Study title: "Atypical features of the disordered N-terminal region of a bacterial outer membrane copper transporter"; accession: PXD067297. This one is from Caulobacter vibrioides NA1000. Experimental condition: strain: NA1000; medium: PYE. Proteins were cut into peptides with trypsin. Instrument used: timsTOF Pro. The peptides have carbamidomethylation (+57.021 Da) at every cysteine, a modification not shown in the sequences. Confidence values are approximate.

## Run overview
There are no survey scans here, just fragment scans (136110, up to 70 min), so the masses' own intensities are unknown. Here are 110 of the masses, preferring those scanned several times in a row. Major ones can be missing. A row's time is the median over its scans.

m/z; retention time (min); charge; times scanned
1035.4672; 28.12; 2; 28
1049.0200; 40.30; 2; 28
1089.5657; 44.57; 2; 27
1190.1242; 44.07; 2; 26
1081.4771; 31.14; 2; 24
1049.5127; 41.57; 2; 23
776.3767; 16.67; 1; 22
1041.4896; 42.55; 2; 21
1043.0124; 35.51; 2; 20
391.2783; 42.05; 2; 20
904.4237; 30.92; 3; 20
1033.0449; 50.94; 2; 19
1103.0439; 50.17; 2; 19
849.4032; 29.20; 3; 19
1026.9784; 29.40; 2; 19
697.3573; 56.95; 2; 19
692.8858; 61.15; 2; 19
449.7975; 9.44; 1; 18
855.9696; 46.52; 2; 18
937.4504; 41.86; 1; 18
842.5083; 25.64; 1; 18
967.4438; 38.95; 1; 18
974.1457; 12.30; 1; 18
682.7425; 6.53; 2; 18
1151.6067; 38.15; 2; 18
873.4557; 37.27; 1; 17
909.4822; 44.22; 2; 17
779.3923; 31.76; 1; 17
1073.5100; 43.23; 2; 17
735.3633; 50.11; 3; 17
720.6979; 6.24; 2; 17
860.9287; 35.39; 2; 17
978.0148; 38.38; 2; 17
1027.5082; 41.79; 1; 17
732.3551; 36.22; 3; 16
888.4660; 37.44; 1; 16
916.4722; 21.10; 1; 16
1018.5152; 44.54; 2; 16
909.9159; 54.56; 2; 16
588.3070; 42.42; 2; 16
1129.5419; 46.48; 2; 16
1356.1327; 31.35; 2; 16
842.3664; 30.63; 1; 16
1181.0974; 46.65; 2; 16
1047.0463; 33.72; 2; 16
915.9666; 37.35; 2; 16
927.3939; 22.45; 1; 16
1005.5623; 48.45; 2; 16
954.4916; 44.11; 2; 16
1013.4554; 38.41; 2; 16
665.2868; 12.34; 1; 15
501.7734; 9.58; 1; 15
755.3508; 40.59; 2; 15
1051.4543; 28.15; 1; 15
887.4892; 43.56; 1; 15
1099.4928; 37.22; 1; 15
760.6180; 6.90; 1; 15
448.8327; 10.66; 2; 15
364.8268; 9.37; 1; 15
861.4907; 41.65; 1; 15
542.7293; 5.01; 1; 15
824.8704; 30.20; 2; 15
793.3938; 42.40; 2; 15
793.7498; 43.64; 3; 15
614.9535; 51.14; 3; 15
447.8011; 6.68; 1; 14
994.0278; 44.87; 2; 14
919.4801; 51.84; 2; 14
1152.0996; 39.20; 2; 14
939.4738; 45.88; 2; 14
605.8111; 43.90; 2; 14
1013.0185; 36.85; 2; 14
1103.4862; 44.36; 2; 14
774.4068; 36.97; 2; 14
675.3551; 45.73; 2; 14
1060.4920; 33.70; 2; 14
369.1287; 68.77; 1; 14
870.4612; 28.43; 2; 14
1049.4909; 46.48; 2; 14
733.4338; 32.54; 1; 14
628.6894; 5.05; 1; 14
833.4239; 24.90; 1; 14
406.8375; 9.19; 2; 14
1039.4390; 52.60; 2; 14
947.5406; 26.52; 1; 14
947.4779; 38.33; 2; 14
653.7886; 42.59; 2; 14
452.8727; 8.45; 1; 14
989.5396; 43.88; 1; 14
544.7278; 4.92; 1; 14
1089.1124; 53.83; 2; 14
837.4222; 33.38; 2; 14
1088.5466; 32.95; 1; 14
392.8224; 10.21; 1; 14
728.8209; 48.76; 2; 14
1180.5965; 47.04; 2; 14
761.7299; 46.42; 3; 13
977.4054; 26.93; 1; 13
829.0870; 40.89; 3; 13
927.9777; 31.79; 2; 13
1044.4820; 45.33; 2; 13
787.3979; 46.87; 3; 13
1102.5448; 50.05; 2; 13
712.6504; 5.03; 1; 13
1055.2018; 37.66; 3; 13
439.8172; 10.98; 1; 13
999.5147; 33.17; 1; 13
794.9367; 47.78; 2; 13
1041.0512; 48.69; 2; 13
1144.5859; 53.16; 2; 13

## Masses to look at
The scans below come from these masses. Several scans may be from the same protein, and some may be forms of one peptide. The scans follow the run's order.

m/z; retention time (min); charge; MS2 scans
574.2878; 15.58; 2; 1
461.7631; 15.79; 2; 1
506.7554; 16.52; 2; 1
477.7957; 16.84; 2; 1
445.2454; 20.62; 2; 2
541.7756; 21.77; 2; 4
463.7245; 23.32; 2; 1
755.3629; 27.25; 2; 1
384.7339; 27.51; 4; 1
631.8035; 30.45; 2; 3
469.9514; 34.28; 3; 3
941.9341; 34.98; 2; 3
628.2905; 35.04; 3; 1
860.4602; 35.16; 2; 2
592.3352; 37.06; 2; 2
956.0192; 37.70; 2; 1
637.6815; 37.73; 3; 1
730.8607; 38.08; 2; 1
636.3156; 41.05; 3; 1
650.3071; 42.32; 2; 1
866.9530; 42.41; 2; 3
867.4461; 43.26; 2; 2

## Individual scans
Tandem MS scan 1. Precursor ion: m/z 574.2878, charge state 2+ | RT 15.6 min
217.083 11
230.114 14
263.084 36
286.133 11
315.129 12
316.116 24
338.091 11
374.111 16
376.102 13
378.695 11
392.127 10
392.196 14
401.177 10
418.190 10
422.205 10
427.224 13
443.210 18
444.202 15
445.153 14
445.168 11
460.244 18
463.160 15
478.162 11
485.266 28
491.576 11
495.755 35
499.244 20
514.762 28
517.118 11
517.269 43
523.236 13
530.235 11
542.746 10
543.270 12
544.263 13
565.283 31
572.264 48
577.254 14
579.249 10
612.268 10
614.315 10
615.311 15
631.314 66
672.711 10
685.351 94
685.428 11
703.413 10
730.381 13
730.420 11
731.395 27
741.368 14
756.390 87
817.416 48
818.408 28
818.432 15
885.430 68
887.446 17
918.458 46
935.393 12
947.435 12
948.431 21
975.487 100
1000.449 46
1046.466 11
Peak assignments: y4 460.244, y7 730.381, y8 817.416, y9 918.458, y10 975.487, b3 230.114, b5 418.190, b6 517.269, b7 631.314, y11-H2O++ 514.762, b6-H2O 499.244, prec-H2O++ 565.283
Plausible peptides:
1. TAGTSVNGGVRE, probability 99%
Source protein: TonB-dependent receptor (CCNA_00138, A0A0H3C625)

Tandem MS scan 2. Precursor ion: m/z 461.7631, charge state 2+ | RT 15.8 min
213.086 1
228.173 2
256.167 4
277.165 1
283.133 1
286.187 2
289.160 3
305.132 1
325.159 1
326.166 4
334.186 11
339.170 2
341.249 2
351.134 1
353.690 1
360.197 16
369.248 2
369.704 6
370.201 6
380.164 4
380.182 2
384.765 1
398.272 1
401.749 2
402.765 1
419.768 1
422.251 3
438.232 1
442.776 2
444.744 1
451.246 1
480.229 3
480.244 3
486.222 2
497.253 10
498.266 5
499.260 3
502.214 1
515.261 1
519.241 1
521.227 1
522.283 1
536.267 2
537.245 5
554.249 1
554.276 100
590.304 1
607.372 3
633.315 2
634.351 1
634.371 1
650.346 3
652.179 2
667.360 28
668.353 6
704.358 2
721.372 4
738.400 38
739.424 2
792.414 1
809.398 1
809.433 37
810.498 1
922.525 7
Peak assignments: y2 289.160, y3 360.197, y4 497.253, y5 554.276, y6 667.360, y6++ 334.186, y7 738.400, y7++ 369.704, y8 809.433, b3 256.167, b4 369.248, b7 634.371, y4-NH3 480.229, y5-NH3 537.245, y7-NH3 721.372, y8-NH3 792.414, a3 228.173, int(GHAN) 380.164
Plausible peptides:
1. LAAIGHANR, probability 99%
Source protein: TonB-dependent receptor (CCNA_00138, A0A0H3C625)

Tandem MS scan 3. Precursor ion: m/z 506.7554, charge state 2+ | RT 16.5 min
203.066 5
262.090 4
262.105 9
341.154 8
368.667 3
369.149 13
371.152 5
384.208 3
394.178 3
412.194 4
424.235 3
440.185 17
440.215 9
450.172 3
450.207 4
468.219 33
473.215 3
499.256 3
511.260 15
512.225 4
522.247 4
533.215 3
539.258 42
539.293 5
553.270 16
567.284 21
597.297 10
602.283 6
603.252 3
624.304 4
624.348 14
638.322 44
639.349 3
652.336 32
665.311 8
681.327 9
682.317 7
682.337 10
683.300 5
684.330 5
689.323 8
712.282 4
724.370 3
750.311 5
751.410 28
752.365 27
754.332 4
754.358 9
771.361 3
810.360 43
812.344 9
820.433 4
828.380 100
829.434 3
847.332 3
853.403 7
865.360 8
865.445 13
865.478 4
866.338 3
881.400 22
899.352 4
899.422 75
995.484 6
Peak assignments: y2 262.105, y5 597.297, y6 684.330, y7 771.361, y8 828.380, y9 899.422, y9++ 450.207, b6 553.270, b7 652.336, b8 751.410, b9 865.445, y7-NH3 754.332, y8-H2O 810.360, y9-H2O 881.400, a7 624.348, int(GSSH) 369.149
Plausible peptides:
1. IAGSSHVVNE, probability 99%
Source protein: TonB-dependent receptor (CCNA_00138, A0A0H3C625)

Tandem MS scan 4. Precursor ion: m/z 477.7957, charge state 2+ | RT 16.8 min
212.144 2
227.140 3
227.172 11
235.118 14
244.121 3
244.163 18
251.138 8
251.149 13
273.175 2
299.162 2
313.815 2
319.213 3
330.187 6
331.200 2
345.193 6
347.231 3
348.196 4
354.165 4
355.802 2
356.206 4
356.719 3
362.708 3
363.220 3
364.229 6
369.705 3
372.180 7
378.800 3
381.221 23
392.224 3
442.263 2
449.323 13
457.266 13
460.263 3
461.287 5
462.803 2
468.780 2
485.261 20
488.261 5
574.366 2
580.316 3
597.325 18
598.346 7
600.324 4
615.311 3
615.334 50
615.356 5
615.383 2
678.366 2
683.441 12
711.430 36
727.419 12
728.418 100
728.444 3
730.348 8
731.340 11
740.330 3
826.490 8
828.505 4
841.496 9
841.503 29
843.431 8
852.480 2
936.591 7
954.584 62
Peak assignments: y2 244.163, y3 381.221, y5 615.334, y6 728.418, y7 841.503, b2 227.172, b5 574.366, b6 711.430, y2-NH3 227.140, y4-H2O 460.263, y6-NH3++ 356.206, prec 954.584, int(HP) 235.118, int(LH) 251.149, int(ILHP) 461.287, int(LHPH) 485.261
Plausible peptides:
1. LILHPHPK, probability 95%
Source protein: Alpha/beta hydrolase family protein (CCNA_01943, A0A0H3C8L2)

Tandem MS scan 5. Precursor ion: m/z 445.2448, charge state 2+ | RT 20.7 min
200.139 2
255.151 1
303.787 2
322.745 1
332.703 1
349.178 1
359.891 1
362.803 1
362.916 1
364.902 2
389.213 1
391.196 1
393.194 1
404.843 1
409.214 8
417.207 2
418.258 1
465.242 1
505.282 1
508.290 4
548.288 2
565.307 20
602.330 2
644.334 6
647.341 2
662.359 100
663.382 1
Peak assignments: y3 409.214, y4 508.290, y5 565.307, y6 662.359, b6 644.334, y5-NH3 548.288, a2 200.139, int(GVYA) 391.196
Plausible peptides:
1. QVPGVYAR, probability 99%
Source protein: TonB-dependent receptor (CCNA_00138, A0A0H3C625)

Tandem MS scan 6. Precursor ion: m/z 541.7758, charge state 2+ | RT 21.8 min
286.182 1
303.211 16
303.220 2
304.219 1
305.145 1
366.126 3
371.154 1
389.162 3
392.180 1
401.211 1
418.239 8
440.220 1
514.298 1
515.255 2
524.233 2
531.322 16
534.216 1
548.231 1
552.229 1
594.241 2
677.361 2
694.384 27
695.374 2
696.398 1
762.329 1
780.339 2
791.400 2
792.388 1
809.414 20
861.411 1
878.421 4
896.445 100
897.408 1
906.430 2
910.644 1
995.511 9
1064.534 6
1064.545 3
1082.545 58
Peak assignments: y2 303.211, y3 418.239, y4 531.322, y5 694.384, y6 809.414, y7 896.445, y8 995.511, b4 389.162, b5 552.229, b7 780.339, y2-NH3 286.182, y3-NH3 401.211, y4-NH3 514.298, y5-NH3 677.361, y6-H2O 791.400, y6-NH3 792.388, b4-H2O 371.154, b5-H2O 534.216, b7-H2O 762.329, a5 524.233, prec 1082.545, int(SDY) 366.126, int(DYL) 392.180
Plausible peptides:
1. SVSDYLDKR, probability 99%
Source protein: Alpha/beta hydrolase family protein (CCNA_01943, A0A0H3C8L2)

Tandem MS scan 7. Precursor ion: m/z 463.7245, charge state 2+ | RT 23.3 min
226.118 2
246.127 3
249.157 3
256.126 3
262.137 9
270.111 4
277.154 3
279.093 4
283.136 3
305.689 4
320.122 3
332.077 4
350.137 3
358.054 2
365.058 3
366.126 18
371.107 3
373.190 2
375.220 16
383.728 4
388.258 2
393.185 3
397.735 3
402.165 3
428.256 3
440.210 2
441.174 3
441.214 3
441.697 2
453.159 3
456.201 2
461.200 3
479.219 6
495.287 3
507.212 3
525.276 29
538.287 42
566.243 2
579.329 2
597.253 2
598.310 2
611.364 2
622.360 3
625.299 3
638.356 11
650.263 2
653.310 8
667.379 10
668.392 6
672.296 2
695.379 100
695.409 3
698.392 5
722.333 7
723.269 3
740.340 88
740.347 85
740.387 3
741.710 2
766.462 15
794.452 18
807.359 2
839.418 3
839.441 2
Against scan 6, the neutral mass is about 156.10 Da lighter. Shifted by that mass: that scan's y3 to 262.137 (y2 here), y4 to 375.220 (y3 here), y5 to 538.287 (y4 here), y6 to 653.310 (y5 here), y7 to 740.347 (y6 here).
Peak assignments: y2 262.137, y3 375.220, y4 538.287, y5 653.310, y6 740.347, y7 839.418, y6-H2O 722.333, b3-H2O 256.126, int(SDY) 366.126
Plausible peptides:
1. SVSDYLDK, probability 99%
Source protein: Alpha/beta hydrolase family protein (CCNA_01943, A0A0H3C8L2)

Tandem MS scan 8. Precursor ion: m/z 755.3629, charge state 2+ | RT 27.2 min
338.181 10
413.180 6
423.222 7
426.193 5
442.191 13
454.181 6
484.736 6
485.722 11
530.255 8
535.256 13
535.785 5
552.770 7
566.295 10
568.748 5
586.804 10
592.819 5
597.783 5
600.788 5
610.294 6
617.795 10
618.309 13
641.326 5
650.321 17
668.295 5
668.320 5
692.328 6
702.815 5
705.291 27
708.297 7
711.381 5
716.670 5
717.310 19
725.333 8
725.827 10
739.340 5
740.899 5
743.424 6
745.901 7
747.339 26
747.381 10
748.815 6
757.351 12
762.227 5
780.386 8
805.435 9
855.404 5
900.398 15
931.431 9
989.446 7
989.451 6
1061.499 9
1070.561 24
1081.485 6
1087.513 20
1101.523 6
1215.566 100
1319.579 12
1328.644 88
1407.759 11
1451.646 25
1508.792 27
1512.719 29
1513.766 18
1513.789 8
Peak assignments: y3 423.222, y7 805.435, b5 454.181, b7 705.291, b11 1087.513, b12 1215.566, b13 1328.644, b10-H2O++ 485.722, b11-H2O++ 535.256, a5 426.193
Plausible peptides:
1. AGGHMNHPVSVQLY, probability 35%
Source protein: Alpha/beta hydrolase family protein (CCNA_01943, A0A0H3C8L2), if the peptide is right

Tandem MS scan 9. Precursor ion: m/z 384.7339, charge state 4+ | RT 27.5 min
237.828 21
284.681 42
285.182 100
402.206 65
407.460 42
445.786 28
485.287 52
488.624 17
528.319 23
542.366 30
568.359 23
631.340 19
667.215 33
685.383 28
Peak assignments: b5 568.359, b5++ 284.681
Plausible peptides:
1. QRVAIARALVGEPR, probability 60%
Source protein: Macrolide ABC transporter ATP-binding protein (B7Z12_16000, A0A258CY51), if the peptide is right

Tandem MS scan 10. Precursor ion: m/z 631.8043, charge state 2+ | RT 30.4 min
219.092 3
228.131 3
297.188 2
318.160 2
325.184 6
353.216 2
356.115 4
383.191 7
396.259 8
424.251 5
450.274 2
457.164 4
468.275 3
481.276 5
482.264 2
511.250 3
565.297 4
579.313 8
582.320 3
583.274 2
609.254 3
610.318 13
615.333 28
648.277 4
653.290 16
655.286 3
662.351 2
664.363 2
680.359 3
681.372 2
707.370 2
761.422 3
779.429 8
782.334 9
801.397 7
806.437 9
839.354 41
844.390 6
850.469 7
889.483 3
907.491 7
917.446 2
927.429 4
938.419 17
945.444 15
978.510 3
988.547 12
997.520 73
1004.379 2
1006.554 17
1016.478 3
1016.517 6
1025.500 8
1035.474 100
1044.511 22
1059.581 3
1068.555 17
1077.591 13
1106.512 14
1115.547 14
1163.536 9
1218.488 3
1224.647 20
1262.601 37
Peak assignments: nothing assigned
Plausible peptides: no confident match

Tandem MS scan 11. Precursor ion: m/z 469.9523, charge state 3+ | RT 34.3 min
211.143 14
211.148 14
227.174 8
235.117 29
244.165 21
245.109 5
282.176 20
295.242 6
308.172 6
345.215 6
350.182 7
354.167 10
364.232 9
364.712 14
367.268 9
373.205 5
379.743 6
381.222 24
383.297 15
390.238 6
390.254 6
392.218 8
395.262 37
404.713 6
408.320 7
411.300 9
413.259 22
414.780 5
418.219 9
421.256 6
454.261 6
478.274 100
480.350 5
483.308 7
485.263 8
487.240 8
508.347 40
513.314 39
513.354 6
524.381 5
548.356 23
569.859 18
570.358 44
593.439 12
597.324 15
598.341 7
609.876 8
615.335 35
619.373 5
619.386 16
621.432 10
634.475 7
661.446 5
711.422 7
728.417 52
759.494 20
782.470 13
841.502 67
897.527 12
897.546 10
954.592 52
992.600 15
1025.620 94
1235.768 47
Relative to scan 4, the neutral mass is about 453.26 Da heavier. The peaks in common include that scan's y2, y3, y5, y6 and y7.
Peak assignments: y2 244.165, y3 381.222, y4 478.274, y5 615.335, y5++ 308.172, y6 728.417, y6++ 364.712, y7 841.502, y7++ 421.256, y8 954.592, y9 1025.620, y9++ 513.314, y10++ 569.859, y11 1235.768, b5 454.261, y11-NH3++ 609.876, int(PI) 211.143, int(LI) 227.174, int(HP) 235.117, int(ILH) 364.232, int(PIAL) 395.262, int(LHPH) 485.263, int(PIALI) 508.347, int(PIALIL) 621.432
Plausible peptides:
1. TAPIALILHPHPK, probability 99%
Source protein: Alpha/beta hydrolase family protein (CCNA_01943, A0A0H3C8L2)

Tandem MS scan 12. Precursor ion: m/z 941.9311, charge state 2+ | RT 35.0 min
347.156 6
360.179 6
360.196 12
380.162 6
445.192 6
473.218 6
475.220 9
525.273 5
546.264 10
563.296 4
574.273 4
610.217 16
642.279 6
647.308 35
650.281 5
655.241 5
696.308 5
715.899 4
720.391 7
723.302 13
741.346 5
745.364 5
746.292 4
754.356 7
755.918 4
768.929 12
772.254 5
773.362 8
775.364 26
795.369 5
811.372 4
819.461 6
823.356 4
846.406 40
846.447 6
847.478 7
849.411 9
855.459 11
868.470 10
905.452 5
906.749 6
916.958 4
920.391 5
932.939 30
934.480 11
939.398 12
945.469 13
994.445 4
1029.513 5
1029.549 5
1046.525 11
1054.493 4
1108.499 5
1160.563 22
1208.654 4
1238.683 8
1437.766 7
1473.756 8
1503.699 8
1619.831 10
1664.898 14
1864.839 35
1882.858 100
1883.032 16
Peak assignments: y3 360.196, y4 475.220, y5 546.264, y6 647.308, y7 775.364, y8 846.406, y9 945.469, y10 1046.525, y11 1160.563, y14 1503.699, b3 380.162, b5 610.217, b6 723.302, b10 1108.499, y10-NH3 1029.513, b8-H2O 920.391, prec-H2O++ 932.939, prec 1882.858, int(TDDL) 445.192
Plausible peptides:
1. MFTDDLNTVAQTADGQR, probability 99%
Source protein: TonB-dependent receptor (CCNA_00138, A0A0H3C625)

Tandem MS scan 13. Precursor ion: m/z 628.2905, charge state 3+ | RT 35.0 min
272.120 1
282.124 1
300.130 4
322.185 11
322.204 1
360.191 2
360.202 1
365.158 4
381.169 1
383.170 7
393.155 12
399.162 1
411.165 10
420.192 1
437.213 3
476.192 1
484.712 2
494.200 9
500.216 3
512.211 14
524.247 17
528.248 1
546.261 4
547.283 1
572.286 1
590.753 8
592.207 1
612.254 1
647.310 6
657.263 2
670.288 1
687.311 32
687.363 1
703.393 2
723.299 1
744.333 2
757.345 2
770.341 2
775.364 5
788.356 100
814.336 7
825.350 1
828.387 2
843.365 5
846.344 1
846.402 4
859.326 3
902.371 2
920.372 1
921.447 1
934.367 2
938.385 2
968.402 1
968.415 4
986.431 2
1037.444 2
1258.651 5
The same neutral mass as scan 12, in a different charge state and at about the same time. Shared peaks include scan 12's b6, y3, y5, y6, y7 and y8.
Peak assignments: y3 360.202, y5 546.261, y6 647.310, y7 775.364, y8 846.402, b6 723.299, b8 938.385, b9 1037.444, y5-H2O 528.248, y7-H2O 757.345, y8-H2O 828.387, b5-H2O 592.207, b8-H2O 920.372
Plausible peptides:
1. MFTDDLNTVAQTADGQR, probability 90%
Source protein: TonB-dependent receptor (CCNA_00138, A0A0H3C625)

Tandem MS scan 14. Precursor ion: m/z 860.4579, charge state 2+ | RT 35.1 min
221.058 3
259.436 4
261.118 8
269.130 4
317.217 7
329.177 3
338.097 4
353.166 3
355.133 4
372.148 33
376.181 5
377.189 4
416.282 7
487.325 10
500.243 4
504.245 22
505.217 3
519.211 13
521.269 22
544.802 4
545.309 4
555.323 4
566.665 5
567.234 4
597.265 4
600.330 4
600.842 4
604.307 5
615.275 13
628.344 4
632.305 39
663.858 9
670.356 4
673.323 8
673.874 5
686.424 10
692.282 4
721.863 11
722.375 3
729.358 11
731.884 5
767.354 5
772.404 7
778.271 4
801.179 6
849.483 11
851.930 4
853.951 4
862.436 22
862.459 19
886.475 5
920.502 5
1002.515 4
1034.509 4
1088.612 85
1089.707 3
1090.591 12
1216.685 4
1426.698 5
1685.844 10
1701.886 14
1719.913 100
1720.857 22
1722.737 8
Peak assignments: y3 317.217, y4 416.282, y5 487.325, y7 686.424, y8 849.483, y9 920.502, y11 1088.612, y11++ 544.802, y12 1216.685, b3 376.181, b4 504.245, b5 632.305, b6 729.358, b9 1034.509, y12-NH3++ 600.330, y14-NH3++ 721.863, b5-NH3 615.275, a5 604.307, prec-NH3++ 851.930, prec 1719.913, y11++ M+1 545.309
Plausible peptides:
1. LFDQQPAAYQAAVIGK, probability 99%
Source protein: Transketolase (CCNA_03735, A0A0H3CFS6)

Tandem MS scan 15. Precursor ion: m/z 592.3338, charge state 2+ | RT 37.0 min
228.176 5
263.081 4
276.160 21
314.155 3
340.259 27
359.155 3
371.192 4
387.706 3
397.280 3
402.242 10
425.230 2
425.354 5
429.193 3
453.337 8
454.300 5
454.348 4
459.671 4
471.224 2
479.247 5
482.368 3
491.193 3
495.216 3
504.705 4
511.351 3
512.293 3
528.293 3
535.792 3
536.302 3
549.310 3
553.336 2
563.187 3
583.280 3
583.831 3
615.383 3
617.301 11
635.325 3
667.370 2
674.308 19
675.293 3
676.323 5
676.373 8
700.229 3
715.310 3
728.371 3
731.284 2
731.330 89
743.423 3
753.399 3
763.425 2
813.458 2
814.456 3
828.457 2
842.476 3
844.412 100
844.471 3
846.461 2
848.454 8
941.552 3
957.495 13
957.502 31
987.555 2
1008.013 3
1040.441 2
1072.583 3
Peak assignments: y6 674.308, y7 731.330, y8 844.412, y9 957.502, y9++ 479.247, y10++ 535.792, b3 340.259, b4 453.337, prec-NH3++ 583.831, int(LILG) 397.280
Plausible peptides:
1. LLILGGPEDTR, probability 99%
Source protein: ADP-heptose--LPS heptosyltransferase (CCNA_00390, A0A0H3C4G4)

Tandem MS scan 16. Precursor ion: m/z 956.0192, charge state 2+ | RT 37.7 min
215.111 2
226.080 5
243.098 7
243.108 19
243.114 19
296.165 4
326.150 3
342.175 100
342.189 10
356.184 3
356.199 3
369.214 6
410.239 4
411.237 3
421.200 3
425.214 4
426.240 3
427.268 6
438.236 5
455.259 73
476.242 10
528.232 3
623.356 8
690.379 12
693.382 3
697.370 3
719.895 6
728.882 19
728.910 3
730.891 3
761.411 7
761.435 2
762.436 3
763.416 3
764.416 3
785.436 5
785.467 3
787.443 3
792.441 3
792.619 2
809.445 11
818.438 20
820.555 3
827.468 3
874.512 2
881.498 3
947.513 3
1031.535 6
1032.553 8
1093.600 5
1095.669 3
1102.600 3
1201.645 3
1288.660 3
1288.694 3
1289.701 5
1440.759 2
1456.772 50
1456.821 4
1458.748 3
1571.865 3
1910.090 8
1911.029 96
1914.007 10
Peak assignments: y5 476.242, y7 690.379, y8 761.411, y9 818.438, y12 1031.535, y13 1102.600, y14 1201.645, y15 1288.694, y17 1456.772, y17++ 728.882, y18++ 785.436, b2 243.108, b3 342.175, b4 455.259, b6 623.356, b8 809.445, b12 1093.600, y17-H2O++ 719.895, b2-NH3 226.080, b4-NH3 438.236, b8-NH3 792.441, a2 215.111, prec-NH3++ 947.513, prec 1911.029, int(IPAS) 369.214
Plausible peptides:
1. NQVIPASVAGGVGATLTNGGK, probability 99%
Source protein: TonB-dependent receptor (CCNA_00138, A0A0H3C625)

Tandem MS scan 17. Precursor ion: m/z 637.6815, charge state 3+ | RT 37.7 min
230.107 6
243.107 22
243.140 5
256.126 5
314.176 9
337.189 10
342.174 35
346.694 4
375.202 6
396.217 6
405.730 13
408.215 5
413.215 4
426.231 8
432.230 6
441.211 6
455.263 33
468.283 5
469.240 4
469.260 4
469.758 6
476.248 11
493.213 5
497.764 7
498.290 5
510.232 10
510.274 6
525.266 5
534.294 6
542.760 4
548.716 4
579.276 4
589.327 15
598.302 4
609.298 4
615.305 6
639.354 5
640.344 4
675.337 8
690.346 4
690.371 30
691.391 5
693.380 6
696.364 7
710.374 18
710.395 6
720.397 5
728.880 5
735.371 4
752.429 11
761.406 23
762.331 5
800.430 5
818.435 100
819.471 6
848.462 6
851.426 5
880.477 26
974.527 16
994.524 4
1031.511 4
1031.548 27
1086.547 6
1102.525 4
The same neutral mass as scan 16, in a different charge state and at about the same time. The peaks in common include that scan's b3, b4, y5, y7, y8, y9, y12 and y17++.
Peak assignments: y4 375.202, y5 476.248, y6 589.327, y7 690.371, y8 761.406, y9 818.435, y11 974.527, y12 1031.548, y17++ 728.880, b2 243.107, b3 342.174, b4 455.263, b7 710.374, b9 880.477, b11 994.524, y9-H2O 800.430, b5-H2O 534.294, a3 314.176, int(PAS) 256.126, int(PASVA) 426.231
Plausible peptides:
1. NQVIPASVAGGVGATLTNGGK, probability 99%
Source protein: TonB-dependent receptor (CCNA_00138, A0A0H3C625)

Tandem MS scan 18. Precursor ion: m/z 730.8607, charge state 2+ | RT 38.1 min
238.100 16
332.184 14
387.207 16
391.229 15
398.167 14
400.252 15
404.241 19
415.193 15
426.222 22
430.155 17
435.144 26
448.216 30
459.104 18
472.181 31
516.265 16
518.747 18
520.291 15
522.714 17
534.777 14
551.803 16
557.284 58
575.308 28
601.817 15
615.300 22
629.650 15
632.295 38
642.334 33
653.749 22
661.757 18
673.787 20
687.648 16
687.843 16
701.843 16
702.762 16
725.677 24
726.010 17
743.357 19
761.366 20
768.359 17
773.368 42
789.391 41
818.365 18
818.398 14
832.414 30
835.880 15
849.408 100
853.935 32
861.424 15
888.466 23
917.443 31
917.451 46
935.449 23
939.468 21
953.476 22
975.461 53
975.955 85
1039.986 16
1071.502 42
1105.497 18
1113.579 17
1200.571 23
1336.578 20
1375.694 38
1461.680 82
Peak assignments: y8 789.391, b6 615.300, b8 773.368, b13 1200.571
Plausible peptides:
1. AEDIVSGTGGVVDIE, probability 50%
Source protein: TonB-dependent receptor (CCNA_00138, A0A0H3C625), if the peptide is right

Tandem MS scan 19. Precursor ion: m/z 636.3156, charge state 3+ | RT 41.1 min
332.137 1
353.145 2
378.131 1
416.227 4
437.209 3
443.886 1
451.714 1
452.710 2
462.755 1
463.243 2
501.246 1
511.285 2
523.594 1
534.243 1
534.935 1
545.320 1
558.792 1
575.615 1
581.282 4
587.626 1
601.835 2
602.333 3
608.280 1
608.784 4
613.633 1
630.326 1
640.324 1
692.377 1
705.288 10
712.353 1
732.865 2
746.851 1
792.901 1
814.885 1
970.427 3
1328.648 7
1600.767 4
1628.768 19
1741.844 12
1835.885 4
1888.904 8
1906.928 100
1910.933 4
Peak assignments: y3 416.227, y5 692.377, y10++ 601.835, y13++ 792.901, y16 1835.885, b7 705.288, b7++ 353.145, b12++ 608.280, b13 1328.648, b15 1628.768, b15++ 814.885, b16 1741.844, b10-H2O 970.427, a15 1600.767, prec 1906.928, int(PVSVQ) 511.285, y10++ M+1 602.333
Plausible peptides:
1. AGGHMNHPVSVQLYHLF, probability 99%
Source protein: Alpha/beta hydrolase family protein (CCNA_01943, A0A0H3C8L2)

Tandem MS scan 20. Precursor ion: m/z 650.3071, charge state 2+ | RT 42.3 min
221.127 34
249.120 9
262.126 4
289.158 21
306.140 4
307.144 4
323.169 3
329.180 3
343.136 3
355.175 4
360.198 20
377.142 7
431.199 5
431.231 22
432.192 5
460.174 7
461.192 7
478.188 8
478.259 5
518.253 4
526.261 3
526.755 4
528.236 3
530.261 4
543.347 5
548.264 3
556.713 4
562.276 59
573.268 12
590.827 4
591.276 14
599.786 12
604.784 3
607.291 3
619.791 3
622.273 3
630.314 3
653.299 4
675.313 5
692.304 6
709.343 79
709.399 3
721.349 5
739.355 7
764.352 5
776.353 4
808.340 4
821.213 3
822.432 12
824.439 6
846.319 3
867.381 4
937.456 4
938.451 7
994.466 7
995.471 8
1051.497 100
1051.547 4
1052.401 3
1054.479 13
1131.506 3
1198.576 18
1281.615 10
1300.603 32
Peak assignments: y3 289.158, y4 360.198, y5 431.231, y6 562.276, y7 709.343, y7++ 355.175, y8 822.432, y9 937.456, y10 994.466, y11 1051.497, y11++ 526.261, y12 1198.576, y12++ 599.786, b2 249.120, b3 306.140, b5 478.188, b6 591.276, b5-H2O 460.174, b6-H2O 573.268, a2 221.127, int(FGGD) 377.142, y10 M+1 995.471
Plausible peptides:
1. TFGGDLFMAAGGR, probability 99%
Source protein: TonB-dependent receptor (CCNA_00138, A0A0H3C625)

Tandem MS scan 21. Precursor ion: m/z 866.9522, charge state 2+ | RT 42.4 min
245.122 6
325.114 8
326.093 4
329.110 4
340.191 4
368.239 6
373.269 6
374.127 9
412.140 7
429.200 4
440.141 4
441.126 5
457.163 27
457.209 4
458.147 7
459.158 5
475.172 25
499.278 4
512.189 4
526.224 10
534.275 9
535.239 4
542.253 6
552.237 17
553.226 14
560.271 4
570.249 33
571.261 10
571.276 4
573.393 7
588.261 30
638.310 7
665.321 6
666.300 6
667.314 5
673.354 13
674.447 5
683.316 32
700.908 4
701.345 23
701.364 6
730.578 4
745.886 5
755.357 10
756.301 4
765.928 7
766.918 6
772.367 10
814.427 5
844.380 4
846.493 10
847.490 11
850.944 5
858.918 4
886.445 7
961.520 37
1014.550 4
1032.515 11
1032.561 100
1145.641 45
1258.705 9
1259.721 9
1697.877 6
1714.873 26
Peak assignments: y5 573.393, y6 674.447, y8 846.493, y9 961.520, y10 1032.561, y11 1145.641, y12 1258.705, y15++ 765.928, b4 374.127, b5 475.172, b6 588.261, b7 701.345, y10-H2O 1014.550, b5-H2O 457.163, b5-NH3 458.147, b6-H2O 570.249, b8-NH3 755.357, a6 560.271, a7 673.354
Plausible peptides:
1. DSNGTLLADGDTVTLIK, probability 99%
Source protein: Alkylphosphonate utilization operon protein PhnA (CCNA_03100, A0A0H3CBE6)

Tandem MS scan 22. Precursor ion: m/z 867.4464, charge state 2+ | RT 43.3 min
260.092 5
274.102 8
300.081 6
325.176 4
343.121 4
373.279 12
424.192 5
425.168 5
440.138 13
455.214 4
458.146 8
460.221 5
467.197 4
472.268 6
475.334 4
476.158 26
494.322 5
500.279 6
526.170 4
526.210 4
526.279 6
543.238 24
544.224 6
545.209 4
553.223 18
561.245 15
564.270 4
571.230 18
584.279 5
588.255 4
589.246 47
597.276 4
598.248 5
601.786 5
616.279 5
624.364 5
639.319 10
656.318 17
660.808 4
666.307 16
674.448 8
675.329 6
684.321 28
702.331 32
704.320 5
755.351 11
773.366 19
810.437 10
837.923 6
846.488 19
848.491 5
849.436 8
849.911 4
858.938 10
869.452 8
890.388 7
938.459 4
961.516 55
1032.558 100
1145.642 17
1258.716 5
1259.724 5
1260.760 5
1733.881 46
Against scan 21, the neutral mass is about 0.99 Da heavier. The peaks in common include that scan's y6, y8, y9, y10, y11 and y12. Moved by the same mass: scan 21's b5 to 476.158, b6 to 589.246, b7 to 702.331.
Peak assignments: y3 373.279, y6 674.448, y8 846.488, y9 961.516, y10 1032.558, y11 1145.642, y12 1258.716, b5 476.158, b6 589.246, b7 702.331, b8 773.366, b3-H2O 300.081, b5-H2O 458.146, b6-H2O 571.230, b7-H2O 684.321, b8-H2O 755.351, prec-NH3++ 858.938, prec 1733.881, int(N[Deamidated]GT) 274.102, y12 M+1 1259.724
Plausible peptides:
1. DSN[Deamidated]GTLLADGDTVTLIK, probability 85%
Source protein: Alkylphosphonate utilization operon protein PhnA (CCNA_03100, A0A0H3CBE6)

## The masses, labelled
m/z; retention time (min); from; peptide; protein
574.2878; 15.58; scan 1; TAGTSVNGGVRE; TonB-dependent receptor (A0A0H3C625)
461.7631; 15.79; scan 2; LAAIGHANR; TonB-dependent receptor (A0A0H3C625)
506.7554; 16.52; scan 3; IAGSSHVVNE; TonB-dependent receptor (A0A0H3C625)
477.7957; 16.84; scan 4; LILHPHPK; Alpha/beta hydrolase family protein (A0A0H3C8L2)
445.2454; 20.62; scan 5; QVPGVYAR; TonB-dependent receptor (A0A0H3C625)
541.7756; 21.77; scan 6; SVSDYLDKR; Alpha/beta hydrolase family protein (A0A0H3C8L2)
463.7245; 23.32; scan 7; SVSDYLDK; Alpha/beta hydrolase family protein (A0A0H3C8L2)
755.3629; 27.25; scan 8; AGGHMNHPVSVQLY (only a guess); Alpha/beta hydrolase family protein (A0A0H3C8L2), if the peptide is right
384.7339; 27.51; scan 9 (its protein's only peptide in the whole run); QRVAIARALVGEPR (uncertain); Macrolide ABC transporter ATP-binding protein (A0A258CY51), if the peptide is right (rests on one peptide)
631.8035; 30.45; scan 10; unknown; -
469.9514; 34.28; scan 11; TAPIALILHPHPK; Alpha/beta hydrolase family protein (A0A0H3C8L2)
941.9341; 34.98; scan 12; MFTDDLNTVAQTADGQR; TonB-dependent receptor (A0A0H3C625)
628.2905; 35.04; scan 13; MFTDDLNTVAQTADGQR; TonB-dependent receptor (A0A0H3C625)
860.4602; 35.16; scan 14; LFDQQPAAYQAAVIGK; Transketolase (A0A0H3CFS6)
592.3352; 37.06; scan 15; LLILGGPEDTR; ADP-heptose--LPS heptosyltransferase (A0A0H3C4G4)
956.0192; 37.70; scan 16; NQVIPASVAGGVGATLTNGGK; TonB-dependent receptor (A0A0H3C625)
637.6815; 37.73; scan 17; NQVIPASVAGGVGATLTNGGK; TonB-dependent receptor (A0A0H3C625)
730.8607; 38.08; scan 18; AEDIVSGTGGVVDIE (uncertain); TonB-dependent receptor (A0A0H3C625), if the peptide is right
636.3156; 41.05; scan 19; AGGHMNHPVSVQLYHLF; Alpha/beta hydrolase family protein (A0A0H3C8L2)
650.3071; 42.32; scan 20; TFGGDLFMAAGGR; TonB-dependent receptor (A0A0H3C625)
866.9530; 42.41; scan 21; DSNGTLLADGDTVTLIK; Alkylphosphonate utilization operon protein PhnA (A0A0H3CBE6)
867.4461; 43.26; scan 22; DSN[Deamidated]GTLLADGDTVTLIK; Alkylphosphonate utilization operon protein PhnA (A0A0H3CBE6)

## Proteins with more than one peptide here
- Scans 1, 2, 3, 5, 12, 13, 16, 17 and 20: 7 peptides of TonB-dependent receptor (CCNA_00138, A0A0H3C625). These scans cover residues 61-70, 87-94, 179-191, 208-216, 403-414, 542-562 and 654-670 of its 730 residues. Scan 18 may belong here too.
- Scans 4, 6, 7, 11 and 19: 5 peptides of Alpha/beta hydrolase family protein (CCNA_01943, A0A0H3C8L2). These scans cover residues 24-53 and 202-210 of its 216 residues. Scan 8 may belong here too.